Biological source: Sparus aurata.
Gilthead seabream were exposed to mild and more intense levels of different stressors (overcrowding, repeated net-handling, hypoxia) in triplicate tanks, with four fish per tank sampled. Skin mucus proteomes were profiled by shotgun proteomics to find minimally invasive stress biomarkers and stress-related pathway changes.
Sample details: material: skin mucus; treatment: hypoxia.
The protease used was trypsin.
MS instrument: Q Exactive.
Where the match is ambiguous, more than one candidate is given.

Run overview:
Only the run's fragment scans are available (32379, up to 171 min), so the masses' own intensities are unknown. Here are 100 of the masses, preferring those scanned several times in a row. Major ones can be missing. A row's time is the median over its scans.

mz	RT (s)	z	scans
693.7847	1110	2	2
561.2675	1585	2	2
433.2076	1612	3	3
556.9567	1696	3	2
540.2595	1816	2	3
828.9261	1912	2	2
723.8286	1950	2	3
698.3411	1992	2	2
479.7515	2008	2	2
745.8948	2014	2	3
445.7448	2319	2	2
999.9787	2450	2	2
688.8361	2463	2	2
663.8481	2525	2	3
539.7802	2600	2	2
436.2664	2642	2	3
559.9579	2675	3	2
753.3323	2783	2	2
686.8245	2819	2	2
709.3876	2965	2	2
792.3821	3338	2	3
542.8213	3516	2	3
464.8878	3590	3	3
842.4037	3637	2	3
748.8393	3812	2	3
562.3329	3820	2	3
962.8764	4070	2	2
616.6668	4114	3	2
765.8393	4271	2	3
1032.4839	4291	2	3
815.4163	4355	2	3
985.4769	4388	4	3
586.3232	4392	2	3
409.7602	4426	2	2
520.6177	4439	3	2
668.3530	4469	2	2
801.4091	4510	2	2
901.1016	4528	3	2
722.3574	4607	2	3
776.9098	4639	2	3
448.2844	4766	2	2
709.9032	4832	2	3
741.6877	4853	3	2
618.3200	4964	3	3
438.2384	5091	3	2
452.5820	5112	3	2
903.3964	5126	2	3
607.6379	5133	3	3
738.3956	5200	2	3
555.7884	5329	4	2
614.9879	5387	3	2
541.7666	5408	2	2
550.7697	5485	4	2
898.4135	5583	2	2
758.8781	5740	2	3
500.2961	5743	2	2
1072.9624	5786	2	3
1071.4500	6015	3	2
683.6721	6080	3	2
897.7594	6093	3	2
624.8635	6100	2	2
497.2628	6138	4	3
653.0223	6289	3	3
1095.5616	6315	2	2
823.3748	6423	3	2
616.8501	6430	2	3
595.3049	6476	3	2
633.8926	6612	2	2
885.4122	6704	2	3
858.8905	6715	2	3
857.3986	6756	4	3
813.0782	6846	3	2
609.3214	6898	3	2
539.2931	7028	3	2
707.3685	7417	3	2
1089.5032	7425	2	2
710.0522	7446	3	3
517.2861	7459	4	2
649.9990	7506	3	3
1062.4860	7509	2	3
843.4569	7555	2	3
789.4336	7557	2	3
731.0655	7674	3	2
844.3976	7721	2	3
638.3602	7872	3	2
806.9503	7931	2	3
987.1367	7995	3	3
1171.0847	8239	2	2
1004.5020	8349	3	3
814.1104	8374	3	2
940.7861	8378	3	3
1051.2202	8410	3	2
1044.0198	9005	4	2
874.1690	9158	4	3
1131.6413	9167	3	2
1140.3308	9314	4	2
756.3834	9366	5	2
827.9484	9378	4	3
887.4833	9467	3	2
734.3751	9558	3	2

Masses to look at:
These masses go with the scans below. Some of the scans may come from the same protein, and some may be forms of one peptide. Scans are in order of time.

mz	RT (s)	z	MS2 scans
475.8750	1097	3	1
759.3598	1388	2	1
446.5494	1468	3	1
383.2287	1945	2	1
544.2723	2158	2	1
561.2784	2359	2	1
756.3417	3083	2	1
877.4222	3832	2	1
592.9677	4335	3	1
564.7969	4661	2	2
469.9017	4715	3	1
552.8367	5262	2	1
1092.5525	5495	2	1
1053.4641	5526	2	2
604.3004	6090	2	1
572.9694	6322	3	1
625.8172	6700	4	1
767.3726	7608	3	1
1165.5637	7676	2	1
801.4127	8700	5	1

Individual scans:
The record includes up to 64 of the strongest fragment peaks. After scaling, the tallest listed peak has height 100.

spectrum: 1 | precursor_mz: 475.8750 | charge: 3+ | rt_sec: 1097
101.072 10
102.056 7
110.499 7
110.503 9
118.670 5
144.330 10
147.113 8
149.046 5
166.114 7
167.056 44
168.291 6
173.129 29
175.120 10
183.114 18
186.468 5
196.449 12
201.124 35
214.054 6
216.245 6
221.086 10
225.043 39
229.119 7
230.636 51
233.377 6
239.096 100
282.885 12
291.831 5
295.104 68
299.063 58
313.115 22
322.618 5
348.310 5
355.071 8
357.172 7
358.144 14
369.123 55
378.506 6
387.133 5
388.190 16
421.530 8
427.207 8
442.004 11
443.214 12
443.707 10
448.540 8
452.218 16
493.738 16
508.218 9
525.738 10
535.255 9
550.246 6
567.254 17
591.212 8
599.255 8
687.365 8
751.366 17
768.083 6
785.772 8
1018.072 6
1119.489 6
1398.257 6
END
Assignment: EVM(ox)M(ox)QAEDERR (very high, 99%)
Source protein: Myosin-10-like (myh14, A0A671X426)
Ion assignments:
101.072,immonium Q
102.056,a1
166.114,y2 2+
175.120,y1
201.124,a2
229.119,b2
230.636,y3 2+
358.144,b3-H2O
388.190,y6 2+
443.214,y7-H2O 2+
443.707,y7-NH3 2+
452.218,y7 2+
493.738,y8-CH4SO 2+
525.738,y8 2+
567.254,y9-CH4SO 2+
599.255,y9 2+

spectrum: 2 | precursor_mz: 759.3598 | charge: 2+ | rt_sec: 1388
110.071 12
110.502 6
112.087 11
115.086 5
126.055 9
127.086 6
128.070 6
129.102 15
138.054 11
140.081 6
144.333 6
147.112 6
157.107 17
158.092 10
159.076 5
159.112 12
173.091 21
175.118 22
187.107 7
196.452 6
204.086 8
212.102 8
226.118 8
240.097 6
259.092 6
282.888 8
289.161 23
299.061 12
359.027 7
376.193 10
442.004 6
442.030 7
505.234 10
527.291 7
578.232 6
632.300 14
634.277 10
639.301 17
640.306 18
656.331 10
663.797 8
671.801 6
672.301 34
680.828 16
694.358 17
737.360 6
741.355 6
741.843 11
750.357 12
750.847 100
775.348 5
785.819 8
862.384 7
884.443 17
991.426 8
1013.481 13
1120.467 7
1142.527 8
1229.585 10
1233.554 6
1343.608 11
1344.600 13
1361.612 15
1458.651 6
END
Assignment: RQLEEVEEENSR (very high, 99%)
Source protein: Myosin-10-like (myh14, A0A671X426)
Ion assignments:
112.087,immonium R-NH3
157.107,y1-H2O
158.092,y1-NH3
175.118,y1
259.092,int(EE)
376.193,y3
505.234,y4
527.291,b4
634.277,y5
639.301,b5-NH3
656.331,b5
663.797,b11-NH3 2+
672.301,b11 2+
750.357,precursor-H2O 2+
750.847,precursor-NH3 2+
862.384,y7
884.443,b7
991.426,y8
1013.481,b8
1120.467,y9
1142.527,b9
1233.554,y10
1343.608,b11
1344.600,b11 iso1
1361.612,y11

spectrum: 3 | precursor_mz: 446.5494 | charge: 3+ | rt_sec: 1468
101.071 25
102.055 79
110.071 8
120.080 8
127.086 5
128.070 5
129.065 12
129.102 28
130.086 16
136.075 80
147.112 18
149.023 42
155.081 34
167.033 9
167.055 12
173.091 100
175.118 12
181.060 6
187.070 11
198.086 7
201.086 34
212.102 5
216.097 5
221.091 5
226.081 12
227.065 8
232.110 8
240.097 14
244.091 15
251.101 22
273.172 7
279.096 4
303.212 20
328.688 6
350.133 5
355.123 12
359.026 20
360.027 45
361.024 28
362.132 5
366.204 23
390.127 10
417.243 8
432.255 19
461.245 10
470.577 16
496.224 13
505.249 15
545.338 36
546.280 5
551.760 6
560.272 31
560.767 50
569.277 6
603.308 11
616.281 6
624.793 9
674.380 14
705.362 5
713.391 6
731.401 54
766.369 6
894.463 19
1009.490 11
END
Assignment: AEQDYGELERK (very high, 99%)
Source protein: Myosin-10-like (myh14, A0A671X426)
Ion assignments:
101.071,immonium Q
102.055,immonium E
129.102,y1-H2O
130.086,y1-NH3
136.075,immonium Y
147.112,y1
173.091,a2
187.070,int(GE)
201.086,b2
216.097,int(QD-CO)
221.091,int(YG)
244.091,int(QD)
251.101,int(DY-CO)
273.172,y4 2+
279.096,int(DY)
303.212,y2
328.688,y5-H2O 2+
350.133,int(YGE)
366.204,y6 2+
432.255,y3
505.249,y8 2+
545.338,y4
560.272,y9-H2O 2+
560.767,y9-NH3 2+
569.277,y9 2+
624.793,y10-H2O 2+
674.380,y5
713.391,y6-H2O
731.401,y6
894.463,y7
1009.490,y8

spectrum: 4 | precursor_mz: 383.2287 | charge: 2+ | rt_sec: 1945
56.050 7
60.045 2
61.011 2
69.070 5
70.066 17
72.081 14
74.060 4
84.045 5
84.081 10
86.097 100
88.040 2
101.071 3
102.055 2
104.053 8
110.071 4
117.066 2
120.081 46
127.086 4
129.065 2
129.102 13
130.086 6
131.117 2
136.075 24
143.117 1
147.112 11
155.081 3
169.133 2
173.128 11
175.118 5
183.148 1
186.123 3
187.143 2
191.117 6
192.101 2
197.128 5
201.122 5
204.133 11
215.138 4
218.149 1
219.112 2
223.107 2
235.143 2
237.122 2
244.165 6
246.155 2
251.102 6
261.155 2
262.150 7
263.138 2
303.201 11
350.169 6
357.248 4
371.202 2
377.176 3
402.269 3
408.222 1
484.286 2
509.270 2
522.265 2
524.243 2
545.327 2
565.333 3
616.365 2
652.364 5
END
Assignment: ISYVVGK (high, 95%)
Source protein: Uncharacterized protein (LOC115568978, A0A671UC62)
Ion assignments:
60.045,immonium S
72.081,immonium V
84.081,immonium K-NH3
86.097,immonium L/I
129.102,y1-H2O
130.086,y1-NH3
136.075,immonium Y
147.112,y1
173.128,a2
186.123,y2-H2O
201.122,b2
204.133,y2
223.107,int(SY-CO)
235.143,int(YV-CO)
251.102,int(SY)
263.138,int(YV)
303.201,y3
350.169,int(SYV)
402.269,y4
565.333,y5
652.364,y6

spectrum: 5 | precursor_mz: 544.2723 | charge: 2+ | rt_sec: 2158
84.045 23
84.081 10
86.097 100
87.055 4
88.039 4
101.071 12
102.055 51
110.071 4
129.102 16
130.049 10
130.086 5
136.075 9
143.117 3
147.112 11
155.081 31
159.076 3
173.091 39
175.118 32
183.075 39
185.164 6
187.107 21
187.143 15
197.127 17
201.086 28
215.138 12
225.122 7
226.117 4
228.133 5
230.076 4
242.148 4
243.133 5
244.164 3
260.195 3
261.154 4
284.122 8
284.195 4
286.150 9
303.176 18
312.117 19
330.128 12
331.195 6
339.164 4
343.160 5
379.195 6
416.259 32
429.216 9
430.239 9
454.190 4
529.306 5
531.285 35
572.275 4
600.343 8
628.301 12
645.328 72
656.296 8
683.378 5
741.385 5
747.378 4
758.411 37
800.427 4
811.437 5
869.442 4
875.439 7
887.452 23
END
Assignment: EAELNDLQR (very high, 99%)
Source protein: Myosin-10-like (myh14, A0A671X426)
Ion assignments:
84.045,immonium E-H2O
86.097,immonium L/I
87.055,immonium N
88.039,immonium D
101.071,immonium Q
102.055,a1
173.091,a2
175.118,y1
183.075,b2-H2O
201.086,b2
215.138,int(EL-CO)
225.122,int(EL-H2O)
228.133,int(LN)
230.076,int(ND)
242.148,int(LQ)
243.133,int(EL)
286.150,y2-NH3
303.176,y2
312.117,b3-H2O
330.128,b3
343.160,int(LND)
416.259,y3
531.285,y4
628.301,y5-NH3
645.328,y5
741.385,y6-NH3
758.411,y6
869.442,y7-H2O
887.452,y7

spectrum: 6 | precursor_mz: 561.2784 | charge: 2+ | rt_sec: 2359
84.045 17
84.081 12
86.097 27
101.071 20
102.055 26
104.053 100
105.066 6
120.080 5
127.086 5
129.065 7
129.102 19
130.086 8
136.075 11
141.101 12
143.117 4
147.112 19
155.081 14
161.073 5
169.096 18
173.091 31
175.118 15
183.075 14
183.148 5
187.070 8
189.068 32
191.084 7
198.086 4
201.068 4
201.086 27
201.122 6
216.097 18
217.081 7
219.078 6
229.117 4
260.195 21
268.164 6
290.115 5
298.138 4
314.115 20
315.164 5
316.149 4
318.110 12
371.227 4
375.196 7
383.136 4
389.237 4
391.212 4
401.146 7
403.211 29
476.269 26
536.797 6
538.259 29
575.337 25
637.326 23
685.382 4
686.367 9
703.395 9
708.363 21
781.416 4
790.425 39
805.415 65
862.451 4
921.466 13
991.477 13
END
Assignment: EAMSQVSELK (very high, 99%)
Source protein: Myosin-10-like (myh14, A0A671X426)
Ion assignments:
84.045,immonium E-H2O
84.081,immonium K-NH3
86.097,immonium L/I
101.071,immonium Q
102.055,a1
104.053,immonium M
129.102,y1-H2O
130.086,y1-NH3
147.112,y1
173.091,a2
183.075,b2-H2O
191.084,int(MS-CO)
198.086,int(SQ-H2O)
201.068,int(MS-H2O)
201.086,b2
216.097,int(SQ)
217.081,int(SE)
219.078,int(MS)
260.195,y2
290.115,int(AMS)
298.138,int(VSE-H2O)
314.115,b3-H2O
315.164,int(SQV)
316.149,int(VSE)
371.227,y3-H2O
389.237,y3
401.146,b4-H2O
476.269,y4
575.337,y5
685.382,y6-H2O
686.367,y6-NH3
703.395,y6
790.425,y7
921.466,y8

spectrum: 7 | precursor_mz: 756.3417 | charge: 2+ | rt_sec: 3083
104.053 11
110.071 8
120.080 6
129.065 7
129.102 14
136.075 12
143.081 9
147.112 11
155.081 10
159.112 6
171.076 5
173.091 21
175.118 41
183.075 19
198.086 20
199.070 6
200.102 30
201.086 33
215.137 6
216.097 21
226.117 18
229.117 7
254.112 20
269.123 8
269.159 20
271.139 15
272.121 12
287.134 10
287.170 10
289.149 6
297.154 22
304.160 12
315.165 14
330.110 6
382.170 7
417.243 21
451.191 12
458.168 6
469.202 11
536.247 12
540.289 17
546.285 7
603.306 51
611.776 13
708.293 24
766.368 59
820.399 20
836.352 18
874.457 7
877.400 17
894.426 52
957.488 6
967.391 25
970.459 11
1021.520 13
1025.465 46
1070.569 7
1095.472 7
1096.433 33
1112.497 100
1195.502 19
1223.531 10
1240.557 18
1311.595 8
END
Assignment: EAAQSMQYGELER (very high, 99%)
Source protein: Myosin-10-like (myh14, A0A671X426)
Ion assignments:
104.053,immonium M
136.075,immonium Y
143.081,int(AA)
173.091,a2
175.118,y1
183.075,b2-H2O
198.086,int(QS-H2O)
200.102,int(AQ)
201.086,b2
216.097,int(QS)
254.112,b3-H2O
271.139,int(AAQ)
272.121,b3
287.134,y2-NH3
304.160,y2
382.170,b4-H2O
417.243,y3
469.202,b5-H2O
546.285,y4
603.306,y5
611.776,y10-H2O 2+
766.368,y6
877.400,y7-NH3
894.426,y7
1025.465,y8
1095.472,y9-NH3
1112.497,y9
1223.531,y10-NH3
1240.557,y10
1311.595,y11

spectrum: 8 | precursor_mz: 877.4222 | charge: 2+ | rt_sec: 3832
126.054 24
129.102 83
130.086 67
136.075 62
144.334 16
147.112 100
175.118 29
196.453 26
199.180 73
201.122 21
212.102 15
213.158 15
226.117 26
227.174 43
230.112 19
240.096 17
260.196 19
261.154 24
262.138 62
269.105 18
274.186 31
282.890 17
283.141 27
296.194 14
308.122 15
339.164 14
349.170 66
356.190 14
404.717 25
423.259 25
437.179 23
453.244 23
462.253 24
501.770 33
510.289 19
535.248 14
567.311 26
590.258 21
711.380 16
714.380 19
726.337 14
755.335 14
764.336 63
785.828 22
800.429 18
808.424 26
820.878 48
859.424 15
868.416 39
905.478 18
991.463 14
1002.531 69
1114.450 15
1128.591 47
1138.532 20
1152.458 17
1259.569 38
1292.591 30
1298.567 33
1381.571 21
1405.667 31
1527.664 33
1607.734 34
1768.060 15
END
Assignment: ILTQC(cam)FDREELSDK (very high, 99%)
Source protein: Myosin Ic, paralog b (MYO1C, A0A671Y6T2)
Ion assignments:
129.102,y1-H2O
130.086,y1-NH3
147.112,y1
199.180,a2
201.122,int(LS)
212.102,int(TQ-H2O)
227.174,b2
230.112,int(TQ)
262.138,y2
349.170,y3
462.253,y4
755.335,y12-H2O 2+
764.336,y12 2+
820.878,y13 2+
868.416,precursor-H2O 2+
991.463,y8
1138.532,y9
1292.591,b10
1298.567,y10
1405.667,b11
1527.664,y12
1607.734,b13

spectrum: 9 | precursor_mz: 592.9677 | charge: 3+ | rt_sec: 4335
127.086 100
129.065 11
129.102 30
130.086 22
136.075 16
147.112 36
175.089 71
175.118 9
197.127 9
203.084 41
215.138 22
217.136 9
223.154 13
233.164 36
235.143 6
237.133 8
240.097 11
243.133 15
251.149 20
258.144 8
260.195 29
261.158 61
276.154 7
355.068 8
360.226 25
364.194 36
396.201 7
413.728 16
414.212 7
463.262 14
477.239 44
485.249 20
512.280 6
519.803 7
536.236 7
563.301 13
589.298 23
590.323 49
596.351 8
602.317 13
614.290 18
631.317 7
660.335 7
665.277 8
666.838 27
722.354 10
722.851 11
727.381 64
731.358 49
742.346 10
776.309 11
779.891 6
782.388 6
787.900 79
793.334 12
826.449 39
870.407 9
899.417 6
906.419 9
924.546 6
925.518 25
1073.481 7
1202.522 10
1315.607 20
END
Assignment: AMLEEERQNLSSELK (very high, 99%)
Source protein: Myosin-10-like (myh14, A0A671X426)
Ion assignments:
129.102,y1-H2O
130.086,y1-NH3
147.112,y1
175.089,a2
203.084,b2
260.195,y2
563.301,y5
602.317,y10 2+
666.838,y11 2+
722.354,y12-H2O 2+
722.851,y12-NH3 2+
731.358,y12 2+
787.900,y13 2+
Probably co-isolated: FLVVHLGGTSR (2+), giving y1 175.118, b2 261.158, b3 360.226, y5 477.239, y6 590.323, b5 596.351, y7 727.381, y8 826.449, y9 925.518

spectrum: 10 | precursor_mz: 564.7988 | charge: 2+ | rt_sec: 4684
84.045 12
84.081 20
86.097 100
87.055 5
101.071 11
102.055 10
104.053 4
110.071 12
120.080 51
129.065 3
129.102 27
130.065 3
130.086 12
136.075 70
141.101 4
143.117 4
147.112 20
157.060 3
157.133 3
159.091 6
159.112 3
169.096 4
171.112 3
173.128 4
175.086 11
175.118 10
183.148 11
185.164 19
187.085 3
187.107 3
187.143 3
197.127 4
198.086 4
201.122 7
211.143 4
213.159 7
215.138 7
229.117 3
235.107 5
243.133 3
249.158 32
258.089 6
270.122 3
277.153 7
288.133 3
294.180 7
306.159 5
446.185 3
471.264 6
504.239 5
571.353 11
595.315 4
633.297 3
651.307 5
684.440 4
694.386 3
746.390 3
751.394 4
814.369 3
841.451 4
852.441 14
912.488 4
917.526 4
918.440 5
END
Assignment: YLTSEQLFK (very high, 99%)
Source protein: ARF guanine nucleotide exchange factor 1 (ARFGEF1, A0A671YJR3)
Ion assignments:
84.045,immonium E-H2O
84.081,immonium K-NH3
86.097,immonium L/I
101.071,immonium Q
102.055,immonium E
120.080,immonium F
129.102,y1-H2O
130.086,y1-NH3
136.075,immonium Y
147.112,y1
187.143,int(LT-CO)
197.127,int(LT-H2O)
215.138,int(LT)
249.158,a2
277.153,b2
294.180,y2
446.185,int(TSEQ)
751.394,y6
852.441,y7

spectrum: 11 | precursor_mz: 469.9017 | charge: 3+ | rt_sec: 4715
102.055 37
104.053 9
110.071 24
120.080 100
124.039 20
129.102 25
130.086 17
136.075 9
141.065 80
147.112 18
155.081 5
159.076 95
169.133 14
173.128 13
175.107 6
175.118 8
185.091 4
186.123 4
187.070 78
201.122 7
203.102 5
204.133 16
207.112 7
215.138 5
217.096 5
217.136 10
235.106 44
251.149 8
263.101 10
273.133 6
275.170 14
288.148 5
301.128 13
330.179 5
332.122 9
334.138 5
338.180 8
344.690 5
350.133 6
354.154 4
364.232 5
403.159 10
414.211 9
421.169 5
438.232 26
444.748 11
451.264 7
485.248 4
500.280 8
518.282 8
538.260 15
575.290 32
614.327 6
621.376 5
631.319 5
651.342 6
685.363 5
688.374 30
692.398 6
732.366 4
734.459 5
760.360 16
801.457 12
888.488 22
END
Assignment: GEADFSIIHYAGK (very high, 99%)
Source protein: Myosin-10-like (myh14, A0A671X426)
Ion assignments:
102.055,immonium E
110.071,immonium H
120.080,immonium F
129.102,y1-H2O
130.086,y1-NH3
136.075,immonium Y
147.112,y1
159.076,a2
173.128,int(SI-CO)
186.123,y2-H2O
187.070,b2
201.122,int(SI)
204.133,y2
207.112,int(FS-CO)
217.096,int(FS-H2O)
235.106,int(FS)
251.149,int(IH)
263.101,int(DF)
273.133,int(HY-CO)
275.170,y3
288.148,y5 2+
301.128,int(HY)
332.122,int(DFS-H2O)
334.138,int(ADF)
344.690,y6 2+
350.133,int(DFS)
364.232,int(IIH)
414.211,int(IHY)
421.169,int(ADFS)
438.232,y4
444.748,y8 2+
451.264,int(SIIH)
485.248,int(IHYA)
518.282,y9 2+
575.290,y5
688.374,y6
801.457,y7
888.488,y8

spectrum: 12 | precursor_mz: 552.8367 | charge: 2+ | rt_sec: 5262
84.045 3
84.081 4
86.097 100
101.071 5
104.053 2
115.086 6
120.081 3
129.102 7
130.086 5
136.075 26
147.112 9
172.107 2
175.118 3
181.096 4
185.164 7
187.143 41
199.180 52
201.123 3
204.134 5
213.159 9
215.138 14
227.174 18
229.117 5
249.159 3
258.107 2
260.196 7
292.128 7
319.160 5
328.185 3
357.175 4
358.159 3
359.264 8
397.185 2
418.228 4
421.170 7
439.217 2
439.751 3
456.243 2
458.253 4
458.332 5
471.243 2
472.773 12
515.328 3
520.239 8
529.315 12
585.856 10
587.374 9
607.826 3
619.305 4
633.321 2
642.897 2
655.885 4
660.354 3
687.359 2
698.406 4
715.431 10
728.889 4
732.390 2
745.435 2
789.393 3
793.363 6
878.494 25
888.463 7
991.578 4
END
Assignment: LLYQEVVLK (very high, 99%)
Source protein: Uncharacterized protein (LOC115568978, A0A671UC62)
Ion assignments:
84.045,immonium E-H2O
84.081,immonium K-NH3
86.097,immonium L/I
101.071,immonium Q
129.102,y1-H2O
130.086,y1-NH3
136.075,immonium Y
147.112,y1
185.164,int(VL-CO)
199.180,a2
201.123,int(EV-CO)
213.159,int(VL)
227.174,b2
229.117,int(EV)
258.107,int(QE)
260.196,y2
292.128,int(YQ)
328.185,int(EVV)
357.175,int(QEV)
359.264,y3
421.170,int(YQE)
439.751,y7 2+
456.243,int(QEVV)
458.332,y4
520.239,int(YQEV)
587.374,y5
698.406,y6-NH3
715.431,y6
878.494,y7
991.578,y8

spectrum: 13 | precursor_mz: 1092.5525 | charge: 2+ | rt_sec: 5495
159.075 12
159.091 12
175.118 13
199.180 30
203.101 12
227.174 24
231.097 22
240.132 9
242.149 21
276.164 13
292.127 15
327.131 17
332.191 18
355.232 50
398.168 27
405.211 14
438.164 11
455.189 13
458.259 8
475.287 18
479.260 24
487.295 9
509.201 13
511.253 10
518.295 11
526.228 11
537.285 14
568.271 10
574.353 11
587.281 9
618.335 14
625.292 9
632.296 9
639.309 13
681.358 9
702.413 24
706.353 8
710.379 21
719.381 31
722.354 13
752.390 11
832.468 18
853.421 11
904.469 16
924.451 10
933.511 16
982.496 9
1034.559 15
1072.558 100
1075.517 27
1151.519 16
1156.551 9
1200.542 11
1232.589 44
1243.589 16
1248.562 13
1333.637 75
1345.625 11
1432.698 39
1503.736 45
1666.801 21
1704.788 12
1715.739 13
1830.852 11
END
Assignment: ILQYYAVTC(cam)PASDQVQTVK (very high, 99%)
Source protein: Myosin Ic, paralog b (MYO1C, A0A671Y6T2)
Ion assignments:
159.075,int(AS)
199.180,a2
227.174,b2
242.149,int(LQ)
292.127,int(QY)
327.131,int(YY)
355.232,b3
398.168,int(YYA)
405.211,int(LQY)
455.189,int(QYY)
458.259,y4-NH3
475.287,y4
518.295,b4
526.228,int(QYYA)
568.271,int(LQYY)
574.353,y5
681.358,b5
702.413,y6
752.390,b6
904.469,y8
1072.558,y10
1232.589,y11
1333.637,y12
1432.698,y13
1503.736,y14
1666.801,y15

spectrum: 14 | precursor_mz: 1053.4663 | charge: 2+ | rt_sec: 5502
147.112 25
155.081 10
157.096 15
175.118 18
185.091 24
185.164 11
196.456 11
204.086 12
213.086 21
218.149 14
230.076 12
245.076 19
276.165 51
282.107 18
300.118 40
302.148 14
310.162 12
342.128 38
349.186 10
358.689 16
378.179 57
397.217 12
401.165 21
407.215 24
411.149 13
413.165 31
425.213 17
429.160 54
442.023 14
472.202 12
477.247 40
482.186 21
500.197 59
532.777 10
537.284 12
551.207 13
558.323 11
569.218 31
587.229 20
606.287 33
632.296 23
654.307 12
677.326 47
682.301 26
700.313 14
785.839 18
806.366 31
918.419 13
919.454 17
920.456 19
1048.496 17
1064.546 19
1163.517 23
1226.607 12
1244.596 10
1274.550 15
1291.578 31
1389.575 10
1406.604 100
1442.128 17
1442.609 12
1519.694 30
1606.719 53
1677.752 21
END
Assignment: SPDEASIDQDELEAEVC(cam)AK (very high, 99%)
Source protein: Uncharacterized protein (LOC115568978, A0A671UC62)
Ion assignments:
147.112,y1
157.096,a2
185.091,b2
213.086,int(PD)
218.149,y2
245.076,int(DE)
282.107,b3-H2O
300.118,b3
342.128,int(PDE)
378.179,y3
401.165,a4
411.149,b4-H2O
413.165,int(PDEA)
429.160,b4
472.202,a5
477.247,y4
482.186,b5-H2O
500.197,b5
569.218,b6-H2O
587.229,b6
606.287,y5
677.326,y6
682.301,b7-H2O
700.313,b7
806.366,y7
919.454,y8
920.456,y8 iso1
1048.496,y9
1163.517,y10
1274.550,y11-NH3
1291.578,y11
1389.575,y12-NH3
1406.604,y12
1519.694,y13
1606.719,y14
1677.752,y15

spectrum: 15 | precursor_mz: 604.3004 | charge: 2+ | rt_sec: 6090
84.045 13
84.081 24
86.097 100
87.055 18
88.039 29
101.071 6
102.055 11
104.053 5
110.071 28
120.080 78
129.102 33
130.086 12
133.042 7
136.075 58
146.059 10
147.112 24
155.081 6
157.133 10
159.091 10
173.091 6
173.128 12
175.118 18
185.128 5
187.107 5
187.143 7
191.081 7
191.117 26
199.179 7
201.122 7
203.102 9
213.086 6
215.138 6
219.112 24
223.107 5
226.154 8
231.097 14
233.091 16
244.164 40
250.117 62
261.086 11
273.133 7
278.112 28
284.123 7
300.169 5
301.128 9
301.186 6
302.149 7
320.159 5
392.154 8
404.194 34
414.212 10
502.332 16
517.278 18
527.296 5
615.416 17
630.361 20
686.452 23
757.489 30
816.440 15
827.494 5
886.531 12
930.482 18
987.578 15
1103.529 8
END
Assignment: NYNWLLC(cam)PK (very high, 99%)
Source protein: Uncharacterized protein (LOC115568978, A0A671UC62)
Ion assignments:
84.081,immonium K-NH3
86.097,immonium L/I
87.055,a1
129.102,y1-H2O
130.086,y1-NH3
133.042,immonium C(cam)
136.075,immonium Y
147.112,y1
159.091,immonium W
226.154,y2-H2O
244.164,y2
250.117,a2
261.086,b2-NH3
273.133,int(NW-CO)
278.112,b2
300.169,int(WL)
301.128,int(NW)
392.154,b3
404.194,y3
414.212,int(NWL)
517.278,y4
527.296,int(NWLL)
630.361,y5
816.440,y6
930.482,y7
Probably co-isolated: FATEAAITILR (2+), giving y1 175.118, b2 219.112, b3 320.159, y4 502.332, y5 615.416, y6 686.452, y7 757.489, y8 886.531, y9 987.578

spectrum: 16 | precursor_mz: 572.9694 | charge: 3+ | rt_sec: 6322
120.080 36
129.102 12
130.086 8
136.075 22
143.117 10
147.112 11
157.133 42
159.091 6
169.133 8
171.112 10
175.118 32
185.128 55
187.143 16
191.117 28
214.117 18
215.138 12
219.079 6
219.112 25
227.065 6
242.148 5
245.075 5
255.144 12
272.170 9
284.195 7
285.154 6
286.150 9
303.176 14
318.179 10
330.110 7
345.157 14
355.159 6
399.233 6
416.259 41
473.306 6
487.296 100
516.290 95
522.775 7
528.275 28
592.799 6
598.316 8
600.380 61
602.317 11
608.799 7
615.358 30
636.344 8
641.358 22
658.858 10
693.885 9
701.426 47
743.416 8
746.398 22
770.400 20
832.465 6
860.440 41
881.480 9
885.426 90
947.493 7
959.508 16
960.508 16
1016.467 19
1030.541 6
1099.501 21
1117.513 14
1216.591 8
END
Assignment: LREEIEDMTLALQR (very high, 99%)
Source protein: Myosin-10-like (myh14, A0A671X426)
Ion assignments:
157.133,int(LA-CO)
175.118,y1
185.128,int(LA)
187.143,int(TL-CO)
191.117,b3-H2O 2+
215.138,int(TL)
227.065,int(ED-H2O)
242.148,int(LQ)
245.075,int(ED)
286.150,y2-NH3
303.176,y2
399.233,b3
416.259,y3
487.296,y4
528.275,b4
600.380,y5
641.358,b5
701.426,y6
770.400,b6
832.465,y7
885.426,b7
947.493,y8
1016.467,b8
1099.501,b9-H2O
1117.513,b9

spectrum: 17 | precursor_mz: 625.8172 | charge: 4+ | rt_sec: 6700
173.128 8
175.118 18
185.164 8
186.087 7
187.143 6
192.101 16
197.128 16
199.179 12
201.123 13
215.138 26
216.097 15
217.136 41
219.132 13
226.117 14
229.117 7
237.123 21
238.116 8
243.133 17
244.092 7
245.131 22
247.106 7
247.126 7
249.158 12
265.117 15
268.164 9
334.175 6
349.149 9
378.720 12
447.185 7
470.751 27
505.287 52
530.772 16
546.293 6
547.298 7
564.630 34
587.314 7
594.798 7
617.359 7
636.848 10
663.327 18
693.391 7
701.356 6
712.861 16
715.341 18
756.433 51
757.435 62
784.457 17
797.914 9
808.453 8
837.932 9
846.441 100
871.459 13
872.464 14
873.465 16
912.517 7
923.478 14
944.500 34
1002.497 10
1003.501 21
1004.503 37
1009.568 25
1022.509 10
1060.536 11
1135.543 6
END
Assignment: YTYGQPVPGIVHVEMC(cam)RPLQR (high, 90%)
Source protein: Uncharacterized protein (LOC115568978, A0A671UC62)
Ion assignments:
175.118,y1
237.123,a2
247.106,b2-H2O
265.117,b2
268.164,int(PGI)
349.149,int(YGQ)
564.630,y14 3+
594.798,y9 2+
663.327,y10 2+
712.861,y11 2+
797.914,y13 2+
837.932,y14-NH3 2+
846.441,y14 2+
944.500,y16 2+

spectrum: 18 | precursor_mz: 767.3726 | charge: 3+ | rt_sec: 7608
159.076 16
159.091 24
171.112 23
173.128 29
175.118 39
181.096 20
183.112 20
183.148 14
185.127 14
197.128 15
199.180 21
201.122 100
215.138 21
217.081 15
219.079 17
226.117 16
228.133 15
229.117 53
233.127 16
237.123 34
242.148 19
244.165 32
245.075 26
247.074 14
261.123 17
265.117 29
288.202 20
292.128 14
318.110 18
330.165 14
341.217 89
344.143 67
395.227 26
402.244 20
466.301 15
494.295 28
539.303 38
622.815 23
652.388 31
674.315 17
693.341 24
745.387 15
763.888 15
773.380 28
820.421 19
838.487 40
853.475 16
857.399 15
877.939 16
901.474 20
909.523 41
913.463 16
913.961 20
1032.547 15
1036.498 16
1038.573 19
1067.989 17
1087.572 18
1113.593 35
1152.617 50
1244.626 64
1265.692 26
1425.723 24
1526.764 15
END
Assignment: VEDMADLTC(cam)LNEASVLHNLR (very high, 99%)
Source protein: Myosin-10-like (myh14, A0A671X426)
Ion assignments:
175.118,y1
201.122,a2
229.117,b2
288.202,y2
318.110,int(DMA)
330.165,int(DLT)
344.143,b3
402.244,y3
539.303,y4
652.388,y5
763.888,y13 2+
838.487,y7
877.939,y15 2+
909.523,y8
913.463,y16 2+
913.961,y16 2+ iso1
1036.498,y18 2+
1038.573,y9
1152.617,y10
1265.692,y11
1425.723,y12
1526.764,y13

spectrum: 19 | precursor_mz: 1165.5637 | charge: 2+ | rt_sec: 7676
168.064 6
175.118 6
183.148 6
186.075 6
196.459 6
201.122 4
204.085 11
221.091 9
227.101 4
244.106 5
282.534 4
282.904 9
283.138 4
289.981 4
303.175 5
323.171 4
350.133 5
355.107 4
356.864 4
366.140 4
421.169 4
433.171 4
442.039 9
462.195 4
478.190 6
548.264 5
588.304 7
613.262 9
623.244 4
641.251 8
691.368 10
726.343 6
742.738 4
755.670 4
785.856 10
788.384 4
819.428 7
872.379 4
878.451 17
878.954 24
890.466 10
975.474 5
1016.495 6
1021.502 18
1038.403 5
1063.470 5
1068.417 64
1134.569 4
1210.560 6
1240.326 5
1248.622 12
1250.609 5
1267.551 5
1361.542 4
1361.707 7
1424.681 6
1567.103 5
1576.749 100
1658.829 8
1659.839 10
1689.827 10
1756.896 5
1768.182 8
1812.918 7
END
Assignment: unknown

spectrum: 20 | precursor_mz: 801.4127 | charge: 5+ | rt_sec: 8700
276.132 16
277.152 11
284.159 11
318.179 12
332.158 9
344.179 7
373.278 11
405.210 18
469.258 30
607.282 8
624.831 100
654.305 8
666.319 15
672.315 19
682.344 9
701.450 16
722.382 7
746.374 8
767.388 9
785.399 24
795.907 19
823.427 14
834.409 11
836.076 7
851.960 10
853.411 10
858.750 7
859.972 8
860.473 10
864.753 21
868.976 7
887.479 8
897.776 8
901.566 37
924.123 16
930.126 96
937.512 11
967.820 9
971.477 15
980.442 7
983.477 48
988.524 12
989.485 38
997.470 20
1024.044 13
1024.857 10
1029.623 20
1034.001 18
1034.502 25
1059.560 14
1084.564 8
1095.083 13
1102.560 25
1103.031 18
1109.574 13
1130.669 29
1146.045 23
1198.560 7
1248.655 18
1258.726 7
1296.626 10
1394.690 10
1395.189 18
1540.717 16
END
Assignment: TLEAEQIFGLLPVSTLSHTPYDVQDPVDC(cam)LHVRPR (very high, 99%)
Source protein: Uncharacterized protein (LOC115568978, A0A671UC62)
Ion assignments:
284.159,int(PVS)
318.179,int(IFG)
344.179,b3
469.258,y7 2+
624.831,y10 2+
654.305,b6-H2O
672.315,b6
682.344,y11 2+
746.374,y12 2+
767.388,b7-H2O
785.399,b7
795.907,y13 2+
864.753,y22 3+
897.776,y23 3+
930.126,y24 3+
937.512,y7
967.820,y25 3+
971.477,b9-H2O
983.477,y16 2+
989.485,b9
1034.001,y17 2+
1034.502,y17 2+ iso1
1059.560,b20-NH3 2+
1084.564,b10-H2O
1146.045,y19 2+
1248.655,y10
1296.626,y22 2+
1394.690,y24 2+
1395.189,y24 2+ iso1

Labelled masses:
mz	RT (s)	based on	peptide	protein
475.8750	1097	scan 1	EVM(ox)M(ox)QAEDERR	myh14
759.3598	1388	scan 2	RQLEEVEEENSR	myh14
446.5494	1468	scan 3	AEQDYGELERK	myh14
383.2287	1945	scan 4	ISYVVGK	Uncharacterized protein (A0A671UC62)
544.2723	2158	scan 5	EAELNDLQR	myh14
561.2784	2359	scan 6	EAMSQVSELK	myh14
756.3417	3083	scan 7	EAAQSMQYGELER	myh14
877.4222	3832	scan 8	ILTQC(cam)FDREELSDK	MYO1C
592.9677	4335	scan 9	AMLEEERQNLSSELK	myh14
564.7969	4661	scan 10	YLTSEQLFK	ARFGEF1
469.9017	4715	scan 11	GEADFSIIHYAGK	myh14
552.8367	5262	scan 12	LLYQEVVLK	Uncharacterized protein (A0A671UC62)
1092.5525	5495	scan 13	ILQYYAVTC(cam)PASDQVQTVK	MYO1C
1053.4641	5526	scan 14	SPDEASIDQDELEAEVC(cam)AK	Uncharacterized protein (A0A671UC62)
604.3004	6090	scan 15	NYNWLLC(cam)PK	Uncharacterized protein (A0A671UC62)
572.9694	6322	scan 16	LREEIEDMTLALQR	myh14
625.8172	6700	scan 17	YTYGQPVPGIVHVEMC(cam)RPLQR	Uncharacterized protein (A0A671UC62)
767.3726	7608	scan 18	VEDMADLTC(cam)LNEASVLHNLR	myh14
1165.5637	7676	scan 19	not assigned	-
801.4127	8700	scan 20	TLEAEQIFGLLPVSTLSHTPYDVQDPVDC(cam)LHVRPR	Uncharacterized protein (A0A671UC62)

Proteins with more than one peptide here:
- Scans 1, 2, 3, 5, 6, 7, 9, 11, 16 and 18: 10 peptides of Myosin-10-like (myh14, A0A671X426). These scans cover residues 96-115, 221-233, 588-600, 915-925, 1159-1168, 1217-1225, 1271-1285, 1469-1482, 1897-1907 and 1928-1939 of its 2039 residues.
- Scans 4, 12, 14, 15, 17 and 20: 6 peptides of Uncharacterized protein (LOC115568978, A0A671UC62). These scans cover residues 219-258, 324-330, 578-612, 883-891 and 1242-1250 of its 1398 residues.
- Scans 8 and 13: 2 peptides of Myosin Ic, paralog b (MYO1C, A0A671Y6T2). These scans cover residues 195-213 and 619-632 of its 1108 residues.